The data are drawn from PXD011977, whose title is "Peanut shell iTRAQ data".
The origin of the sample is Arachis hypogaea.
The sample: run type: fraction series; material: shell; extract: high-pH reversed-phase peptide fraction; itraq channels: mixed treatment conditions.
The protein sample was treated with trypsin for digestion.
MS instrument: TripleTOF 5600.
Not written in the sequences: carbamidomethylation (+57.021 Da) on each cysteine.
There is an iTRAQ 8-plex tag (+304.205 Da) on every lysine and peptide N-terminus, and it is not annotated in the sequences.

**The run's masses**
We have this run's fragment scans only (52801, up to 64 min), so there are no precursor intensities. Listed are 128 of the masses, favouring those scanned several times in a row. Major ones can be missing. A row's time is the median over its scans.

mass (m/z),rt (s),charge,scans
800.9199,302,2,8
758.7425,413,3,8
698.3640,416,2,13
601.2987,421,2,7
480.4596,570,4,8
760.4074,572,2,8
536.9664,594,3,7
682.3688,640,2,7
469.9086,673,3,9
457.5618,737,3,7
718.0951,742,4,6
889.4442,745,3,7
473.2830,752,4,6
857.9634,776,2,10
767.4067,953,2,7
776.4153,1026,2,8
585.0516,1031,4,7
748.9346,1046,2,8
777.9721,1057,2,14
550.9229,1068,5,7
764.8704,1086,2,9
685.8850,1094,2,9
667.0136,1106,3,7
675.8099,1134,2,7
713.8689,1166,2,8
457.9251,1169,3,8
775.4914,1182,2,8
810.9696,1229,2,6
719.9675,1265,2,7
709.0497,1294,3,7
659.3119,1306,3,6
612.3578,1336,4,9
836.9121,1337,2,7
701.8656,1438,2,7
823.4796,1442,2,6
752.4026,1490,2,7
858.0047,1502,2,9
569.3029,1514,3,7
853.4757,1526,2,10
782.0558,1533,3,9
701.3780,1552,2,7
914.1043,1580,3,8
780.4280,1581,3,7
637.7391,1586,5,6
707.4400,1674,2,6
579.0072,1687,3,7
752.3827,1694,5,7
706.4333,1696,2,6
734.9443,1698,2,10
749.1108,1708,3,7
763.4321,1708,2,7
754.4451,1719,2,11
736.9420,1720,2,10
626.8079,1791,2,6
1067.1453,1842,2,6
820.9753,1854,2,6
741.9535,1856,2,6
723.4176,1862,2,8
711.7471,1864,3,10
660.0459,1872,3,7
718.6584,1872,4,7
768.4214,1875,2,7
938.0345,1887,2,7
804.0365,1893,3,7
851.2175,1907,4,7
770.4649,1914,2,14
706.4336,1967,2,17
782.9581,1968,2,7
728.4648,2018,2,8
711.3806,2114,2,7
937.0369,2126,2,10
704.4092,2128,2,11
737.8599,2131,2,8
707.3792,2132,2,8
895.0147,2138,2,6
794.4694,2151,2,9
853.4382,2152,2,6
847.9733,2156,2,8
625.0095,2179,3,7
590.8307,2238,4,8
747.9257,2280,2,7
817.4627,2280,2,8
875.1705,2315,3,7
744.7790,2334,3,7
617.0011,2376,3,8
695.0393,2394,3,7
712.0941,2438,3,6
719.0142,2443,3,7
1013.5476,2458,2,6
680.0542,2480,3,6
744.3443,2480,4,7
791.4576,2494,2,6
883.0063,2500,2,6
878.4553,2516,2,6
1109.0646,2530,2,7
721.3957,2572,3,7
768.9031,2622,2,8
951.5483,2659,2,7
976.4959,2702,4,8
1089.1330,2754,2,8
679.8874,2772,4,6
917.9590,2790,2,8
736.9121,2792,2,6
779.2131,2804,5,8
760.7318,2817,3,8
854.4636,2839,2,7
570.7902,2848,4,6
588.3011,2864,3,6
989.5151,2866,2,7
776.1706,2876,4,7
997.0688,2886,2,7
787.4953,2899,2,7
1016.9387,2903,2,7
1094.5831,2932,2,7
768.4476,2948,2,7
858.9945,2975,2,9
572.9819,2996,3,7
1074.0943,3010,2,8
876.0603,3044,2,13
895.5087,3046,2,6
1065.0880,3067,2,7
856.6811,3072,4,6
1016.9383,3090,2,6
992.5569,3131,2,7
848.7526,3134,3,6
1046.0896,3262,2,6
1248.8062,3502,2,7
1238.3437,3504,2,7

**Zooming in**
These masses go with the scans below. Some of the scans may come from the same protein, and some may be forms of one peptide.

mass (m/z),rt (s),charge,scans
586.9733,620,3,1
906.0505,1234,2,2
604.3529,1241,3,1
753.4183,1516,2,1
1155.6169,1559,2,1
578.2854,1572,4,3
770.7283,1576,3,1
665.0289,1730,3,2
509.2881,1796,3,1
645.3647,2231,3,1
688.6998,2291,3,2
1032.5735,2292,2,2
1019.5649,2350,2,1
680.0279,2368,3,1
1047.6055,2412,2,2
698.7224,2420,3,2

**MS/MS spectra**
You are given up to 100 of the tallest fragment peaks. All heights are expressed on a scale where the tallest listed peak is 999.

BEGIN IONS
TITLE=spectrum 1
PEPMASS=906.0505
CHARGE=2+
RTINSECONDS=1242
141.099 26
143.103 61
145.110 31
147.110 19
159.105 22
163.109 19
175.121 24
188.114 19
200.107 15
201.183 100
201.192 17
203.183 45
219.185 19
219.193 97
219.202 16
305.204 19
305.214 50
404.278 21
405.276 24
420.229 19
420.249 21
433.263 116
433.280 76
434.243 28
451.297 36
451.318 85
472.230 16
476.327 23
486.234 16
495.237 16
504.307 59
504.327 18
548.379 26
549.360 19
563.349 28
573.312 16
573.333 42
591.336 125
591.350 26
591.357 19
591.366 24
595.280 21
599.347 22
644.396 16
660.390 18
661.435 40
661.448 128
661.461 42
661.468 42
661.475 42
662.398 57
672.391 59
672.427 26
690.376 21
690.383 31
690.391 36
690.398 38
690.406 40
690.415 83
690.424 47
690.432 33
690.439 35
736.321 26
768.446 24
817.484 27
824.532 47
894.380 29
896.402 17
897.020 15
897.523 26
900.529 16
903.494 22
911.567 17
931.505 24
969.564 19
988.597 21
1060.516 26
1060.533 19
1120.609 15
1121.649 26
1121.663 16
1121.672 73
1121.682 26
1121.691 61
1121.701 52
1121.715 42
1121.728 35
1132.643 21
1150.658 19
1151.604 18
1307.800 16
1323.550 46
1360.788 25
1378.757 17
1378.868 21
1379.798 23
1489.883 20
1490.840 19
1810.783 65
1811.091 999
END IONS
Putative peptide: QASVPISYPLK
Confidence: 99%
Source protein: mannosyl-glycoprotein endo-beta-N-acetylglucosaminidase (Ahy_A07g031812, A0A445C513)
Assignments: cleaved tag 305.214; a1 405.276; b1 433.263; y1 451.318; b2 504.307; a3 563.349; b3-H2O 573.333; b3 591.336; y3 661.461; b4-H2O 672.391; b4 690.406; y4 824.532; precursor-NH3++ 897.523; b6 900.529; y5 911.567; b7-H2O 969.564; y7 1121.691; b8-H2O 1132.643; b8 1150.658; y9 1307.800; b10 1360.788; precursor 1811.091

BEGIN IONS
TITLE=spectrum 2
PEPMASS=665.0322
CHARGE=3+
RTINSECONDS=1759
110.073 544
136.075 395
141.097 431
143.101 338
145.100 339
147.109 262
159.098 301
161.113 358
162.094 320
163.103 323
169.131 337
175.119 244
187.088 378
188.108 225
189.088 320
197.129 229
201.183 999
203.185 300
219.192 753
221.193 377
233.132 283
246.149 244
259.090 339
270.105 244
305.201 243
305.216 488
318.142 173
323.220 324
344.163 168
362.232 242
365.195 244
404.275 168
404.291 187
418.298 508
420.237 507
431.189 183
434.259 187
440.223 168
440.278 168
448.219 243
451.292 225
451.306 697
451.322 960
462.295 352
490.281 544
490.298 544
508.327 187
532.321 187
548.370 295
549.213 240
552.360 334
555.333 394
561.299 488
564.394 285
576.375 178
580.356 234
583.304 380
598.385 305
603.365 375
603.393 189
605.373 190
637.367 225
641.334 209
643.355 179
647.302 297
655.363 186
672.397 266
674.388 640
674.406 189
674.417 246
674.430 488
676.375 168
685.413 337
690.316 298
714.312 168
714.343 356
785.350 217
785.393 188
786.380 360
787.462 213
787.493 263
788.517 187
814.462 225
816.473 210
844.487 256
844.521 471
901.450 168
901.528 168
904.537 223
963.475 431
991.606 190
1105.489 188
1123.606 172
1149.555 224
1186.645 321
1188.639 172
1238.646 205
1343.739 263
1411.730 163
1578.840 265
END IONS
Putative peptide: GQIAIGFTSESFK
Confidence: 90%
Source protein: B30.2/SPRY domain-containing protein (Ahy_A03g015836, A0A445E1L0)
Assignments: b1 362.232; y1 451.322; a2 462.295; b2 490.298; y2 598.385; b4 674.417; y3 685.413; b5 787.493; y4 814.462; b6 844.521; b7 991.606; y8-H2O 1188.639

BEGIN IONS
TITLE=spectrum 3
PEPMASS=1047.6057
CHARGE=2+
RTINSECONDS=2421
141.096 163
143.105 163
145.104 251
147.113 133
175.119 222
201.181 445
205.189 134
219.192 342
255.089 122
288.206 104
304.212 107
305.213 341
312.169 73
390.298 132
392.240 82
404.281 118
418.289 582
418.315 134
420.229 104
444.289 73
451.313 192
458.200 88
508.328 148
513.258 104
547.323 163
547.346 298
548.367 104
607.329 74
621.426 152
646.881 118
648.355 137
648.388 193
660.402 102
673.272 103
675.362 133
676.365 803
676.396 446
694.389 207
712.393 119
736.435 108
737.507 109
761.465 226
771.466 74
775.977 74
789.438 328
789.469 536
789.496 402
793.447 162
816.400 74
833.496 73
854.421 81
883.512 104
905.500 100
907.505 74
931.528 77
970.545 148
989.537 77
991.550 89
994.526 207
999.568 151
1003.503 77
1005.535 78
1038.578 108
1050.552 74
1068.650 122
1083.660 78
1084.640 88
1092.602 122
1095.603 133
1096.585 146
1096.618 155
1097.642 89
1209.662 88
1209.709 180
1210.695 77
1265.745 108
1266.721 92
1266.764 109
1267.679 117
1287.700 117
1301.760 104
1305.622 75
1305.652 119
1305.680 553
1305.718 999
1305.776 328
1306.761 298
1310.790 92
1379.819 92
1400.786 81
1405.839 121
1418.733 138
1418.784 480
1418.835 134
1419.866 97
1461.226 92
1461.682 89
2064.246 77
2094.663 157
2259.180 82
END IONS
Putative peptide: IEELPLTSNVSYGIVR
Confidence: 99%
Source protein: B30.2/SPRY domain-containing protein (Ahy_A03g015836, A0A445E1L0)
Assignments: y1 175.119; cleaved tag 305.213; a1 390.298; b1 418.289; y4 444.289; b2 547.346; a3 648.388; y6-H2O 676.365; y6 694.389; a4 761.465; b4-H2O 771.466; b4 789.469; y7 793.447; y8 907.505; y9 994.526; precursor-H2O++ 1038.578; y12-H2O 1287.700; y12 1305.718; b10 1400.786; y13 1418.784

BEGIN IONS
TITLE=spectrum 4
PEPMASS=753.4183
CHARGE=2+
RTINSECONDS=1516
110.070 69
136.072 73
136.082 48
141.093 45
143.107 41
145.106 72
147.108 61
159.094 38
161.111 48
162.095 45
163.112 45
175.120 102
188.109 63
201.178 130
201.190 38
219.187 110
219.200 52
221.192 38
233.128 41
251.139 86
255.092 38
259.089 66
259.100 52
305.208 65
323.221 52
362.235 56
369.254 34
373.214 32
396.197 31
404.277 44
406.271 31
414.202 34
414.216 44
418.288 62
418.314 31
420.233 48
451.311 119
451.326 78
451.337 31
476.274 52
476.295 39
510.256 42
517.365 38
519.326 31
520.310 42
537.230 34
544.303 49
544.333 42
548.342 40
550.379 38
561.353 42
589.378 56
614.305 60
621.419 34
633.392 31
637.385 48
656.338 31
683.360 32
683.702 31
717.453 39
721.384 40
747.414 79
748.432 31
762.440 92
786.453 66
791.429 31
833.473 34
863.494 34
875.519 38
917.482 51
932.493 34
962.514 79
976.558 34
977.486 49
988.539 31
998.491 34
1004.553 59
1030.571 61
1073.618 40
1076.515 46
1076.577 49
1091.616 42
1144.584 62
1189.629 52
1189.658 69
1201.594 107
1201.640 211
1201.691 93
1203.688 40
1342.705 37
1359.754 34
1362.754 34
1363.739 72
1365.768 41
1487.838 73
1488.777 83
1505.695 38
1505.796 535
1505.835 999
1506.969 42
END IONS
Putative peptide: GNLMLELQQR
Confidence: 90%
Source protein: AP-1 complex subunit gamma (Ahy_B05g078275, A0A444Z6Q3)
Assignments: y1 175.120; b1 362.235; y3-NH3 414.216; b2 476.274; y5-NH3 656.338; y6 786.453; b5 833.473; y7 917.482; b6 962.514; y8 1030.571; b8 1203.688; precursor 1505.835

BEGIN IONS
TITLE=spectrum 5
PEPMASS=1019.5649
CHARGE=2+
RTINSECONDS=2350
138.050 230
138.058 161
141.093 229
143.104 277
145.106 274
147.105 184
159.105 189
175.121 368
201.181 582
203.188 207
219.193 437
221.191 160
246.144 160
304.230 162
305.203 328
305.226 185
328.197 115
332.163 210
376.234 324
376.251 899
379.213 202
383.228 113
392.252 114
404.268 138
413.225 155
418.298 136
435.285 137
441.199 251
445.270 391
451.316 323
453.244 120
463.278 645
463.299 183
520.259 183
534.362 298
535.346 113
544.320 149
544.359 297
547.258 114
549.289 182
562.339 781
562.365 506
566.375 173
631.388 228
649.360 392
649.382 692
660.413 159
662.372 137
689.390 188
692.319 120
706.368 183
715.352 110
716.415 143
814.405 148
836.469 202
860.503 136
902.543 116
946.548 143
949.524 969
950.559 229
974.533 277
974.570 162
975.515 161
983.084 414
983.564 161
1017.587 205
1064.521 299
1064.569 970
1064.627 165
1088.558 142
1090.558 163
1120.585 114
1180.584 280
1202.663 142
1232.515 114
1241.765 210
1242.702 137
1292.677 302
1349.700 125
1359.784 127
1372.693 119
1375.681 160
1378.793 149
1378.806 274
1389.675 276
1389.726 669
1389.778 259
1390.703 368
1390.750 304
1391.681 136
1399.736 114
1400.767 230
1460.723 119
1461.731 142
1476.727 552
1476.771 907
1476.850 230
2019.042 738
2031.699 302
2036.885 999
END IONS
Putative peptide: ASVSPLDDLSSLSLSSR
Confidence: 99%
Source protein: a variant or close relative of AP-1 complex subunit gamma (Ahy_B05g078275, A0A444Z6Q3)
Assignments: y1 175.121; y3-NH3 332.163; b1 376.251; a2 435.285; PLDD internal 441.199; b2-H2O 445.270; b2 463.278; a3 534.362; y5 549.289; b3 562.339; b4 649.382; y6 662.372; a7 946.548; y9 949.524; b7 974.533; y10 1064.569; b9 1202.663; y12 1292.677; y13-NH3 1372.693; y13 1389.726; y14 1476.771

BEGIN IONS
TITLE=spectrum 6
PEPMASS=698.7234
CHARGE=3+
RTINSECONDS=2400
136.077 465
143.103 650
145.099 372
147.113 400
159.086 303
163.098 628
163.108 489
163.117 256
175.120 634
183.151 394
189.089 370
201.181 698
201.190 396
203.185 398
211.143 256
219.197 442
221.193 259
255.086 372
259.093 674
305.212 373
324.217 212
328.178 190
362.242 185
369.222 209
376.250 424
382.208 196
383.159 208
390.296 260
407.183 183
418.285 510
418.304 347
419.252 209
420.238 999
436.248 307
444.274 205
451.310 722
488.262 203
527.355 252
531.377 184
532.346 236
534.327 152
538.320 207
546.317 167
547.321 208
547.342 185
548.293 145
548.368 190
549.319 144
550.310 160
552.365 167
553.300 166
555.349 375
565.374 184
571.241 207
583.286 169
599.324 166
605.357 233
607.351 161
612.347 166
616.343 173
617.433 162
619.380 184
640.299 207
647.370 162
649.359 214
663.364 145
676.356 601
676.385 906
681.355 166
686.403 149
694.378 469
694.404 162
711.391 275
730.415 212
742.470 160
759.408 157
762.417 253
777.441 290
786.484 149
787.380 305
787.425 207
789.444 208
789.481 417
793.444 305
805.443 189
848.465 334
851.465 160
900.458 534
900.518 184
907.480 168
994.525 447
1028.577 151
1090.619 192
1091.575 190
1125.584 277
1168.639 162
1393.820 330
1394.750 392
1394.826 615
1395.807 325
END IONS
Same neutral mass as scan 3, at another charge and at about the same time. Recurring here: that scan's b2, b4, y1, y6, y7 and y9.
Putative peptide: IEELPLTSNVSYGIVR
Confidence: 99%
Source protein: B30.2/SPRY domain-containing protein (Ahy_A03g015836, A0A445E1L0)
Assignments: imm Y 136.077; y1 175.120; cleaved tag 305.212; a1 390.296; b1 418.304; b2 547.342; y10++ 548.293; y5 607.351; b3 676.385; y6 694.378; b4 789.481; y7 793.444; y9 994.525

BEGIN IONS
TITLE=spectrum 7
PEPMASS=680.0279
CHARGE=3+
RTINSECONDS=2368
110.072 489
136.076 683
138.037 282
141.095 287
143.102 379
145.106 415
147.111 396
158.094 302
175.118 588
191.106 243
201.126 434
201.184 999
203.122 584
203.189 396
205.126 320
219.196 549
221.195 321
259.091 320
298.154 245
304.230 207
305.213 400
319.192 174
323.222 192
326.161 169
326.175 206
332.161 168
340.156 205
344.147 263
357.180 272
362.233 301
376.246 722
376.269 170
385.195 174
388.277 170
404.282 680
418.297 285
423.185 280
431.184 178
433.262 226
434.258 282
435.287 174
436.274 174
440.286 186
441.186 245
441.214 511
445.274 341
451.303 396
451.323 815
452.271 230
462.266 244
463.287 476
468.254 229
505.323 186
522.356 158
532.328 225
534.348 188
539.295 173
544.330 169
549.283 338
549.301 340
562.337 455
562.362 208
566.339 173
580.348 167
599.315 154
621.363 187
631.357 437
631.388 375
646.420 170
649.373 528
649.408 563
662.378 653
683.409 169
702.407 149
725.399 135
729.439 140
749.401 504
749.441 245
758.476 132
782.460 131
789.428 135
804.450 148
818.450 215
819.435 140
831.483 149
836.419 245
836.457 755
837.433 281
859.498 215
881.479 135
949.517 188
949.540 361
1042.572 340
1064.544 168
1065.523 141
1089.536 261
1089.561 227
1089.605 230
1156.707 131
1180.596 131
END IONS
Same neutral mass as scan 5, at another charge and at about the same time. Recurring here: scan 5's b1, b2, b3, b4, y1, y5, y6 and y9.
Putative peptide: ASVSPLDDLSSLSLSSR
Confidence: 99%
Source protein: a variant or close relative of AP-1 complex subunit gamma (Ahy_B05g078275, A0A444Z6Q3)
Assignments: y1-NH3 158.094; y1 175.118; cleaved tag 305.213; y3-NH3 332.161; b1 376.246; a2 435.287; b2-H2O 445.274; y4 462.266; b2 463.287; a3 534.348; b3-H2O 544.330; y5 549.301; b3 562.337; b4-H2O 631.357; b4 649.373; y6 662.378; y7 749.401; y8-H2O 818.450; y8-NH3 819.435; y8 836.457; b6 859.498; y9 949.540; y10 1064.544; b8 1089.561

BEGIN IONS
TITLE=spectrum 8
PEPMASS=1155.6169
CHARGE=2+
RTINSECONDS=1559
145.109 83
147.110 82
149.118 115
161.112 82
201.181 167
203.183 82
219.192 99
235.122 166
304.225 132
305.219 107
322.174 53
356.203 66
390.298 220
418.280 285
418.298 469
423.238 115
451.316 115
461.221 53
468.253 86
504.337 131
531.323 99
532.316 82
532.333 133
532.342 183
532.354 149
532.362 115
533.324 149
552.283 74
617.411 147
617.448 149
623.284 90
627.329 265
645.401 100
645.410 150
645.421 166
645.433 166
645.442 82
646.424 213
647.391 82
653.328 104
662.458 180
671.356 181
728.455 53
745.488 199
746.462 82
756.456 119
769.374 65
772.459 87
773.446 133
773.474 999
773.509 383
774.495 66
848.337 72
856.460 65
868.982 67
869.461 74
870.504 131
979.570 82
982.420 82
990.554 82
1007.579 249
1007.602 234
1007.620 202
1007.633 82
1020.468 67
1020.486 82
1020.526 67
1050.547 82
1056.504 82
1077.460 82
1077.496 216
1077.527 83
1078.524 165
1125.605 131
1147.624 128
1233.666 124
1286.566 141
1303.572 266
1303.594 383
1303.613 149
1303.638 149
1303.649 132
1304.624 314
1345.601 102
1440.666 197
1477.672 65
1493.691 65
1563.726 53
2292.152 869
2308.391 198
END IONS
Putative peptide: LNLQPHPEGGFYTETFR
Confidence: 99%
Source protein: DUF985 domain-containing protein (Ahy_B04g068900, A0A444ZB05)
Assignments: a1 390.298; b1 418.298; y3 423.238; a2 504.337; b2 532.342; y4 552.283; b3 645.421; y5 653.328; a4 745.488; b4-NH3 756.456; b4 773.474; b6-NH3 990.554; b6 1007.602; y8 1020.486; y9 1077.496; y11-NH3 1286.566; y11 1303.594; y12 1440.666

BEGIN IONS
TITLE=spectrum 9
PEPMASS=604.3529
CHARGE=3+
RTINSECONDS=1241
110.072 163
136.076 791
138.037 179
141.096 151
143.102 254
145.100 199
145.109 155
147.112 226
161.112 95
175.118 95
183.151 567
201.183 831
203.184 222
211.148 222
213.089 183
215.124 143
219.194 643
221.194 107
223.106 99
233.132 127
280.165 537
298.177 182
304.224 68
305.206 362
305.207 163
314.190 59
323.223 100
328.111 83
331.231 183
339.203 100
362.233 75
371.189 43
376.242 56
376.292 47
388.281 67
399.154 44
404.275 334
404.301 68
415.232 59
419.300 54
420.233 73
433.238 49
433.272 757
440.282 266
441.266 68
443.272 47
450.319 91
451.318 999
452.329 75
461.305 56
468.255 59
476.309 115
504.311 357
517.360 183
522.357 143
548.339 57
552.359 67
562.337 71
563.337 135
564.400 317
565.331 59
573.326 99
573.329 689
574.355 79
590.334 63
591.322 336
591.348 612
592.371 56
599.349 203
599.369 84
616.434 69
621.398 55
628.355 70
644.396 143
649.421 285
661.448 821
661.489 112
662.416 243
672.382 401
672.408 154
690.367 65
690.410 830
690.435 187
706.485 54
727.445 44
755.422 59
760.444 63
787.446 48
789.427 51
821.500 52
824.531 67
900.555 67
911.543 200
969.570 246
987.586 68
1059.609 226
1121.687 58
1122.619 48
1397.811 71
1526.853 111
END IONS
Same neutral mass as scan 1, at another charge and at about the same time. Shared peaks include that scan's b1, b2, b3, b4, y1, y3, y4 and y7.
Putative peptide: QASVPISYPLK
Confidence: 99%
Source protein: mannosyl-glycoprotein endo-beta-N-acetylglucosaminidase (Ahy_A07g031812, A0A445C513)
Assignments: imm Y 136.076; PIS-H2O internal 280.165; PIS internal 298.177; y3++ 331.231; b1 433.272; y1 451.318; a2 476.309; b2 504.311; a3 563.337; y2 564.400; b3-H2O 573.329; b3 591.348; y3 661.448; a4 662.416; b4-H2O 672.408; b4 690.410; b5 787.446; y4 824.531; b6 900.555; y5 911.543; b7-H2O 969.570; b7 987.586; y7 1121.687

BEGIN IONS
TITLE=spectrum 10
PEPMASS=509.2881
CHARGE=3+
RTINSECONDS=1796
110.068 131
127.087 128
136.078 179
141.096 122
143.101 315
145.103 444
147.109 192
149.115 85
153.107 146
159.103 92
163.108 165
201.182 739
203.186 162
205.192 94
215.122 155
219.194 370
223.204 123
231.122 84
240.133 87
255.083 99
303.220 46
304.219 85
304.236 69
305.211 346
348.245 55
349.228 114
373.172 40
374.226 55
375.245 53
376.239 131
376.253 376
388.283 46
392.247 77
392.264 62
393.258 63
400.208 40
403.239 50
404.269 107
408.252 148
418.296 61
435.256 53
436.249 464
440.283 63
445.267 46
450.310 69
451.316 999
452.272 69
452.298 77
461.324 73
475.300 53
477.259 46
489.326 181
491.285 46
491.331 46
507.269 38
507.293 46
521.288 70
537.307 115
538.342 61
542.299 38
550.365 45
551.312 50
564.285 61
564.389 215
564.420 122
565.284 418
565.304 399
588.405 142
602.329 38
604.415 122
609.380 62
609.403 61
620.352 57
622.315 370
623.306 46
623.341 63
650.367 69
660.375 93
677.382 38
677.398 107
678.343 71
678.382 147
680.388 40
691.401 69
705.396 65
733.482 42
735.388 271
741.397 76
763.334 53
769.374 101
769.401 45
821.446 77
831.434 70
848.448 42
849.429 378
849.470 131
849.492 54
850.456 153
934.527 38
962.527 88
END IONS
Putative peptide: AMDFFTGK with an M+1 precursor
Confidence: 95%
Source protein: Late embryogenesis abundant protein ECP63-like domain-containing protein (Ahy_B06g082878, A0A444YP60)
Assignments: cleaved tag 305.211; b1 376.253; y1 451.316; y5++ 452.272; b2 507.293; y3 609.380; b3 622.315; b4 769.374

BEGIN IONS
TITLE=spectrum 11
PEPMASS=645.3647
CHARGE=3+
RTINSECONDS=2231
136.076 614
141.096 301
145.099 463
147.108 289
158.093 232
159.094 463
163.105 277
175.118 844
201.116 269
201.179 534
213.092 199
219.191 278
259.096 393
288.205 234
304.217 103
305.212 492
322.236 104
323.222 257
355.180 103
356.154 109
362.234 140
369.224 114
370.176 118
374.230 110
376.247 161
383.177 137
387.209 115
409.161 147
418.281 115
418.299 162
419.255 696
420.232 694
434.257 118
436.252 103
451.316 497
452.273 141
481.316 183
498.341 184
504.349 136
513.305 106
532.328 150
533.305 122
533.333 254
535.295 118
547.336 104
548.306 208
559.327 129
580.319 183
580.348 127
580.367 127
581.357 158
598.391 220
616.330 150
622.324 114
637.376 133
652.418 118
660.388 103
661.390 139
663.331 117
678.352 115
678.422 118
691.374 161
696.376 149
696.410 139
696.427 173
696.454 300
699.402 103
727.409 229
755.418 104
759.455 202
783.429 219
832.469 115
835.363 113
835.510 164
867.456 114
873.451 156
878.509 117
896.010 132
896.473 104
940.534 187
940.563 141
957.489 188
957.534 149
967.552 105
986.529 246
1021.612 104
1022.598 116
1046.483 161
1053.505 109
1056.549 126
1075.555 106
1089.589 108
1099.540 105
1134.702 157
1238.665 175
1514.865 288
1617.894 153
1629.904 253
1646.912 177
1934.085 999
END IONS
Putative peptide: DIYSLWRPTPLIR
Confidence: 99%
Source protein: tryptophan synthase (Ahy_B10g105933, A0A444X989)
Assignments: imm Y 136.076; y1-NH3 158.093; imm W 159.094; y1 175.118; y2 288.205; cleaved tag 305.212; b1 420.232; y4-NH3 481.316; y4 498.341; b2 533.333; y6-H2O 678.422; b3 696.376; y6 696.454; a4 755.418; b4 783.429; y7-NH3 835.510; b5-H2O 878.509; y8-NH3 1021.612; b7 1238.665; y12 1514.865; b11-NH3 1629.904; b11 1646.912

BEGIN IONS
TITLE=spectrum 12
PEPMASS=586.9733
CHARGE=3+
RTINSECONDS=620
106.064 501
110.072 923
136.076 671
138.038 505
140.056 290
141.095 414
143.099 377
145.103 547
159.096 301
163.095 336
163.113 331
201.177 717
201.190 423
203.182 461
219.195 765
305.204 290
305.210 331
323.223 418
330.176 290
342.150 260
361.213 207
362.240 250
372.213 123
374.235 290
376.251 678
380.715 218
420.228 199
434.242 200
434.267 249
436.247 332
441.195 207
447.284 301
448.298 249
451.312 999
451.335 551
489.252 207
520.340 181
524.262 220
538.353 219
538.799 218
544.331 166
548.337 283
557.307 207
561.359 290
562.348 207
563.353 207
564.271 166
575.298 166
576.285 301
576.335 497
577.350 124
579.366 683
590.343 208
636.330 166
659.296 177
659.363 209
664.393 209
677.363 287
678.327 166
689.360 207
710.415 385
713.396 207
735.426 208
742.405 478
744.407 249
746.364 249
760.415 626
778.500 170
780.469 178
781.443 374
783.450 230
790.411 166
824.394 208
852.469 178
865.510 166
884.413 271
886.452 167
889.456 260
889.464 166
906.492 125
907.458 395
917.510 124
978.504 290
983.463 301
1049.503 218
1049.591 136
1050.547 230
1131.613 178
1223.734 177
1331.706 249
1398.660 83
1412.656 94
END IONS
Putative peptide: AAETTEAAMQK
Confidence: 99%
Source protein: Late embryogenesis abundant protein ECP63-like domain-containing protein (Ahy_B06g082878, A0A444YP60)
Assignments: cleaved tag 305.210; b1 376.251; b2 447.284; y1 451.312; a3 548.337; y2-H2O 561.359; y2-NH3 562.348; b3 576.335; y2 579.366; b4-H2O 659.363; b4 677.363; y3 710.415; b5-H2O 760.415; y4 781.443; y5 852.469; b6-H2O 889.456; b6 907.458; b7 978.504

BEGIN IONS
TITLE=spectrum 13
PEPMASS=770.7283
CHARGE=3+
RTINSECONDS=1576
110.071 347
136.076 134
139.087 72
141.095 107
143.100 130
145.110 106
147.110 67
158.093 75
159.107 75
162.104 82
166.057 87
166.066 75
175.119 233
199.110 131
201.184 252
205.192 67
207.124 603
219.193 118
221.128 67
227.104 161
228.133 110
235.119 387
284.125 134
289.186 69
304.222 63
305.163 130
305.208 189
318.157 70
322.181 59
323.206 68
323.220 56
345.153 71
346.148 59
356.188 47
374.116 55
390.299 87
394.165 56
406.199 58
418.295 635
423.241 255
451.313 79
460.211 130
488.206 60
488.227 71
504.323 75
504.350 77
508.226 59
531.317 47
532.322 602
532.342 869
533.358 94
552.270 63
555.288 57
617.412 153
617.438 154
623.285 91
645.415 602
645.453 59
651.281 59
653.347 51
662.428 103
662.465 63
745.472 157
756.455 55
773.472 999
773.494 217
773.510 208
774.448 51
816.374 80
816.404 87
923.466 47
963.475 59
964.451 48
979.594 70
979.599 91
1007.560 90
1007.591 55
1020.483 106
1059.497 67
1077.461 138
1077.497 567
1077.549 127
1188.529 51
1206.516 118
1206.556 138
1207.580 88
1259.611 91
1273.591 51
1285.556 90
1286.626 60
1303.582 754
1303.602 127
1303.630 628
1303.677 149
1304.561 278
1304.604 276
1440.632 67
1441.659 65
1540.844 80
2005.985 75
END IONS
Same neutral mass as scan 8, at another charge and at about the same time. Recurring here: scan 8's b3, b4, b6, y3, y4, y8, y9 and y11.
Putative peptide: LNLQPHPEGGFYTETFR
Confidence: 99%
Source protein: DUF985 domain-containing protein (Ahy_B04g068900, A0A444ZB05)
Assignments: imm H 110.071; imm Y 136.076; y1-NH3 158.093; y1 175.119; PEG internal 284.125; y2-NH3 305.163; y5-H2O++ 318.157; y2 322.181; a1 390.299; b1 418.295; y3 423.241; a2 504.350; b2 532.342; y4 552.270; a3 617.438; b3 645.415; b4-NH3 756.455; b4 773.472; y6 816.374; y7 963.475; a6 979.594; b6 1007.591; y8 1020.483; y9-H2O 1059.497; y9 1077.497; y10-H2O 1188.529; y10 1206.556; y11 1303.602; y12 1440.632

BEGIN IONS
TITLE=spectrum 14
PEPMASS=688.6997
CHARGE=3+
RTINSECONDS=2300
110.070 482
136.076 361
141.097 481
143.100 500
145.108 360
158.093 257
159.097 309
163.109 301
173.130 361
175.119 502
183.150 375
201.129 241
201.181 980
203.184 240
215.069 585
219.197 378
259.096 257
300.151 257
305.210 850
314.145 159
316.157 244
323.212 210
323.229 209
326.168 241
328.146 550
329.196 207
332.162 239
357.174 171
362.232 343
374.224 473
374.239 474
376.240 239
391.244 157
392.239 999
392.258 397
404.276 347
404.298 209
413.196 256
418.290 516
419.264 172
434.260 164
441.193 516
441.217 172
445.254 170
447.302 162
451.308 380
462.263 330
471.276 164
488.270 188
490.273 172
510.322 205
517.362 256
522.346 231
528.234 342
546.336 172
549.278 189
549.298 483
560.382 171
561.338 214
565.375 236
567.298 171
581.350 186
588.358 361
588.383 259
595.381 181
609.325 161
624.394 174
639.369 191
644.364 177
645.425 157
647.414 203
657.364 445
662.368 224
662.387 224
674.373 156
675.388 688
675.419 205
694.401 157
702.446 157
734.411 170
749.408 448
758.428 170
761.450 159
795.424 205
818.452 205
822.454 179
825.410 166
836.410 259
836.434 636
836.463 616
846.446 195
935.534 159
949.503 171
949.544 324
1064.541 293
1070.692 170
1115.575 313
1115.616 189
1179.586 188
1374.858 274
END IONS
Putative peptide: SPVSPLDDISSLSLSSR
Confidence: 99%
Source protein: AP-1 complex subunit gamma (Ahy_B05g078275, A0A444Z6Q3)
Assignments: y1-NH3 158.093; y1 175.119; cleaved tag 305.210; PLD internal 326.168; y3-NH3 332.162; b1 392.239; SPLD internal 413.196; PLDD internal 441.193; y4 462.263; b2-H2O 471.276; y5 549.298; a3 560.382; b3 588.358; y6-H2O 644.364; y6 662.387; b4 675.388; y7 749.408; y8-H2O 818.452; y8 836.434; y9 949.544; y10 1064.541; b8 1115.575; y11 1179.586

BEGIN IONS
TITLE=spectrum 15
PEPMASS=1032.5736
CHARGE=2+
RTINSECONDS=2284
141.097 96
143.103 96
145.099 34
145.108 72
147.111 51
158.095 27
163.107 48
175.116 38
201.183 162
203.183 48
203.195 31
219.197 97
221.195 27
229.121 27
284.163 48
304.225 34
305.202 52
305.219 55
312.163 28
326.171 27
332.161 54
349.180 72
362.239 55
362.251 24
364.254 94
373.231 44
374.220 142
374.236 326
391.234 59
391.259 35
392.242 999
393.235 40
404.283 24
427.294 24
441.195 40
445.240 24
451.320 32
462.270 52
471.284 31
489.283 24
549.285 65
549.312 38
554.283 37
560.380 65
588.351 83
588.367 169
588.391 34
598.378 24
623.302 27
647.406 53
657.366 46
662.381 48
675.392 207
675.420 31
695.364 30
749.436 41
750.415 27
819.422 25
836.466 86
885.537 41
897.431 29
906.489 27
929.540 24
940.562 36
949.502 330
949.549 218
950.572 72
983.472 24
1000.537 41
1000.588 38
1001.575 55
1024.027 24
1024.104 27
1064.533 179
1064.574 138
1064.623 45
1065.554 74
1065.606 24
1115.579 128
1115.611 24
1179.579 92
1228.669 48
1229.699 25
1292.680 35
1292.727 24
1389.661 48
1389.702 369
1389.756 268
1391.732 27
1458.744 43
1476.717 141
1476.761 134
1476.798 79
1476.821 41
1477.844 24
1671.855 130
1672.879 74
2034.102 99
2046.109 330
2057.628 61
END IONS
The same neutral mass as scan 14, in a different charge state and at about the same time. Recurring here: scan 14's b3, b4, b8, y1, y4, y6, y9 and y11.
Putative peptide: SPVSPLDDISSLSLSSR
Confidence: 99%
Source protein: AP-1 complex subunit gamma (Ahy_B05g078275, A0A444Z6Q3)
Assignments: y1-NH3 158.095; y1 175.116; PLD internal 326.171; y3-NH3 332.161; y3 349.180; a1 364.254; b1 392.242; PLDD internal 441.195; y4-NH3 445.240; y4 462.270; b2-H2O 471.284; PLDDI internal 554.283; a3 560.380; b3 588.367; a4 647.406; y6 662.381; b4 675.392; y13++ 695.364; y8-NH3 819.422; b6 885.537; y9 949.549; precursor-NH3++ 1024.027; y10 1064.574; b8 1115.579; y11 1179.579; b9 1228.669; y12 1292.680; y13 1389.702; y14-H2O 1458.744; y14 1476.761; y16 1672.879

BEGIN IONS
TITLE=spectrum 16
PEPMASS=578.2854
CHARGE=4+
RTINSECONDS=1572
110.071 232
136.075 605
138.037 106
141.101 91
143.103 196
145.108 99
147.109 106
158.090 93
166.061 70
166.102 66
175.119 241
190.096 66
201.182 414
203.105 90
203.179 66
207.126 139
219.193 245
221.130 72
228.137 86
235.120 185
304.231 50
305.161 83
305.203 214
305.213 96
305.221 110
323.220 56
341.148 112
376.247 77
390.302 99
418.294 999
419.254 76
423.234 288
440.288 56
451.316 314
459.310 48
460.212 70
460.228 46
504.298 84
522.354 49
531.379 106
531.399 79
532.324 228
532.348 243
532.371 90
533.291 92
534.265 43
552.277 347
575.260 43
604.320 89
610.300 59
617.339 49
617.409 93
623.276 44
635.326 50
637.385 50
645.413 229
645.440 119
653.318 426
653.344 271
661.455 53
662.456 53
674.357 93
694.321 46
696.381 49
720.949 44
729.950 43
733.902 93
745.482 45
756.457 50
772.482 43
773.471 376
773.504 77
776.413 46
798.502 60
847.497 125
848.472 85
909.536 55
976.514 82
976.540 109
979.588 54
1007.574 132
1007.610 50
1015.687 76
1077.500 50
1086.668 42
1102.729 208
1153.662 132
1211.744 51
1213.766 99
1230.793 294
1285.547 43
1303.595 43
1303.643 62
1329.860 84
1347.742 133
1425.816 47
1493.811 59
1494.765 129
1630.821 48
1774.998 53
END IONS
The same neutral mass as scan 13, at another charge and at about the same time. Recurring here: scan 13's b3, b4, b6, y1, y3, y4, y9 and y11.
Putative peptide: LNLQPHPEGGFYTETFR
Confidence: 99%
Source protein: DUF985 domain-containing protein (Ahy_B04g068900, A0A444ZB05)
Assignments: imm H 110.071; imm Y 136.075; y1-NH3 158.090; y1 175.119; y2-NH3 305.161; cleaved tag 305.213; a1 390.302; b1 418.294; y3 423.234; QPHP internal 460.228; b6++ 504.298; b2 532.348; y4-H2O 534.265; y4 552.277; PHPEGG internal 575.260; b8++ 617.339; y5-H2O 635.326; b3 645.413; y5 653.318; b10++ 674.357; a4 745.482; b4-NH3 756.457; b4 773.471; b6 1007.610; y9 1077.500; y11 1303.595; b10 1347.742

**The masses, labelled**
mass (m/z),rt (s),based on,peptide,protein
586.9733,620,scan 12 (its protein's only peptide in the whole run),AAETTEAAMQK,Late embryogenesis abundant protein ECP63-like domain-containing protein (A0A444YP60) (rests on one peptide)
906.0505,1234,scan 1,QASVPISYPLK,mannosyl-glycoprotein endo-beta-N-acetylglucosaminidase (A0A445C513)
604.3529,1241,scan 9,QASVPISYPLK,mannosyl-glycoprotein endo-beta-N-acetylglucosaminidase (A0A445C513)
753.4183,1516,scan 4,GNLMLELQQR,AP-1 complex subunit gamma (A0A444Z6Q3)
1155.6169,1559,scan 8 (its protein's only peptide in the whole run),LNLQPHPEGGFYTETFR,DUF985 domain-containing protein (A0A444ZB05) (rests on one peptide)
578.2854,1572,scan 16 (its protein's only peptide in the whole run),LNLQPHPEGGFYTETFR,DUF985 domain-containing protein (A0A444ZB05) (rests on one peptide)
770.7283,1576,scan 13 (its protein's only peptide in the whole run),LNLQPHPEGGFYTETFR,DUF985 domain-containing protein (A0A444ZB05) (rests on one peptide)
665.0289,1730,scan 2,GQIAIGFTSESFK,B30.2/SPRY domain-containing protein (A0A445E1L0)
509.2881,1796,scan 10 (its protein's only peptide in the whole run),AMDFFTGK with an M+1 precursor,Late embryogenesis abundant protein ECP63-like domain-containing protein (A0A444YP60) (rests on one peptide)
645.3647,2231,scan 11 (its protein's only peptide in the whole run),DIYSLWRPTPLIR,tryptophan synthase (A0A444X989) (rests on one peptide)
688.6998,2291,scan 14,SPVSPLDDISSLSLSSR,AP-1 complex subunit gamma (A0A444Z6Q3)
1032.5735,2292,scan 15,SPVSPLDDISSLSLSSR,AP-1 complex subunit gamma (A0A444Z6Q3)
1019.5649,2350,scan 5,ASVSPLDDLSSLSLSSR,a variant or close relative of AP-1 complex subunit gamma (A0A444Z6Q3)
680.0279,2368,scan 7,ASVSPLDDLSSLSLSSR,a variant or close relative of AP-1 complex subunit gamma (A0A444Z6Q3)
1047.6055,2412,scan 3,IEELPLTSNVSYGIVR,B30.2/SPRY domain-containing protein (A0A445E1L0)
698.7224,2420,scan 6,IEELPLTSNVSYGIVR,B30.2/SPRY domain-containing protein (A0A445E1L0)

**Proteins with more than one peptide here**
- Scans 2, 3 and 6: 2 peptides of B30.2/SPRY domain-containing protein (Ahy_A03g015836, A0A445E1L0). These scans cover residues 132-144 and 257-272 of its 486 residues.
- Scans 4, 5, 7, 14 and 15: 3 peptides of AP-1 complex subunit gamma (Ahy_B05g078275, A0A444Z6Q3) or of its close relatives.
- Scans 10 and 12: 2 peptides of Late embryogenesis abundant protein ECP63-like domain-containing protein (Ahy_B06g082878, A0A444YP60). These scans cover residues 306-313 and 321-331 of its 400 residues.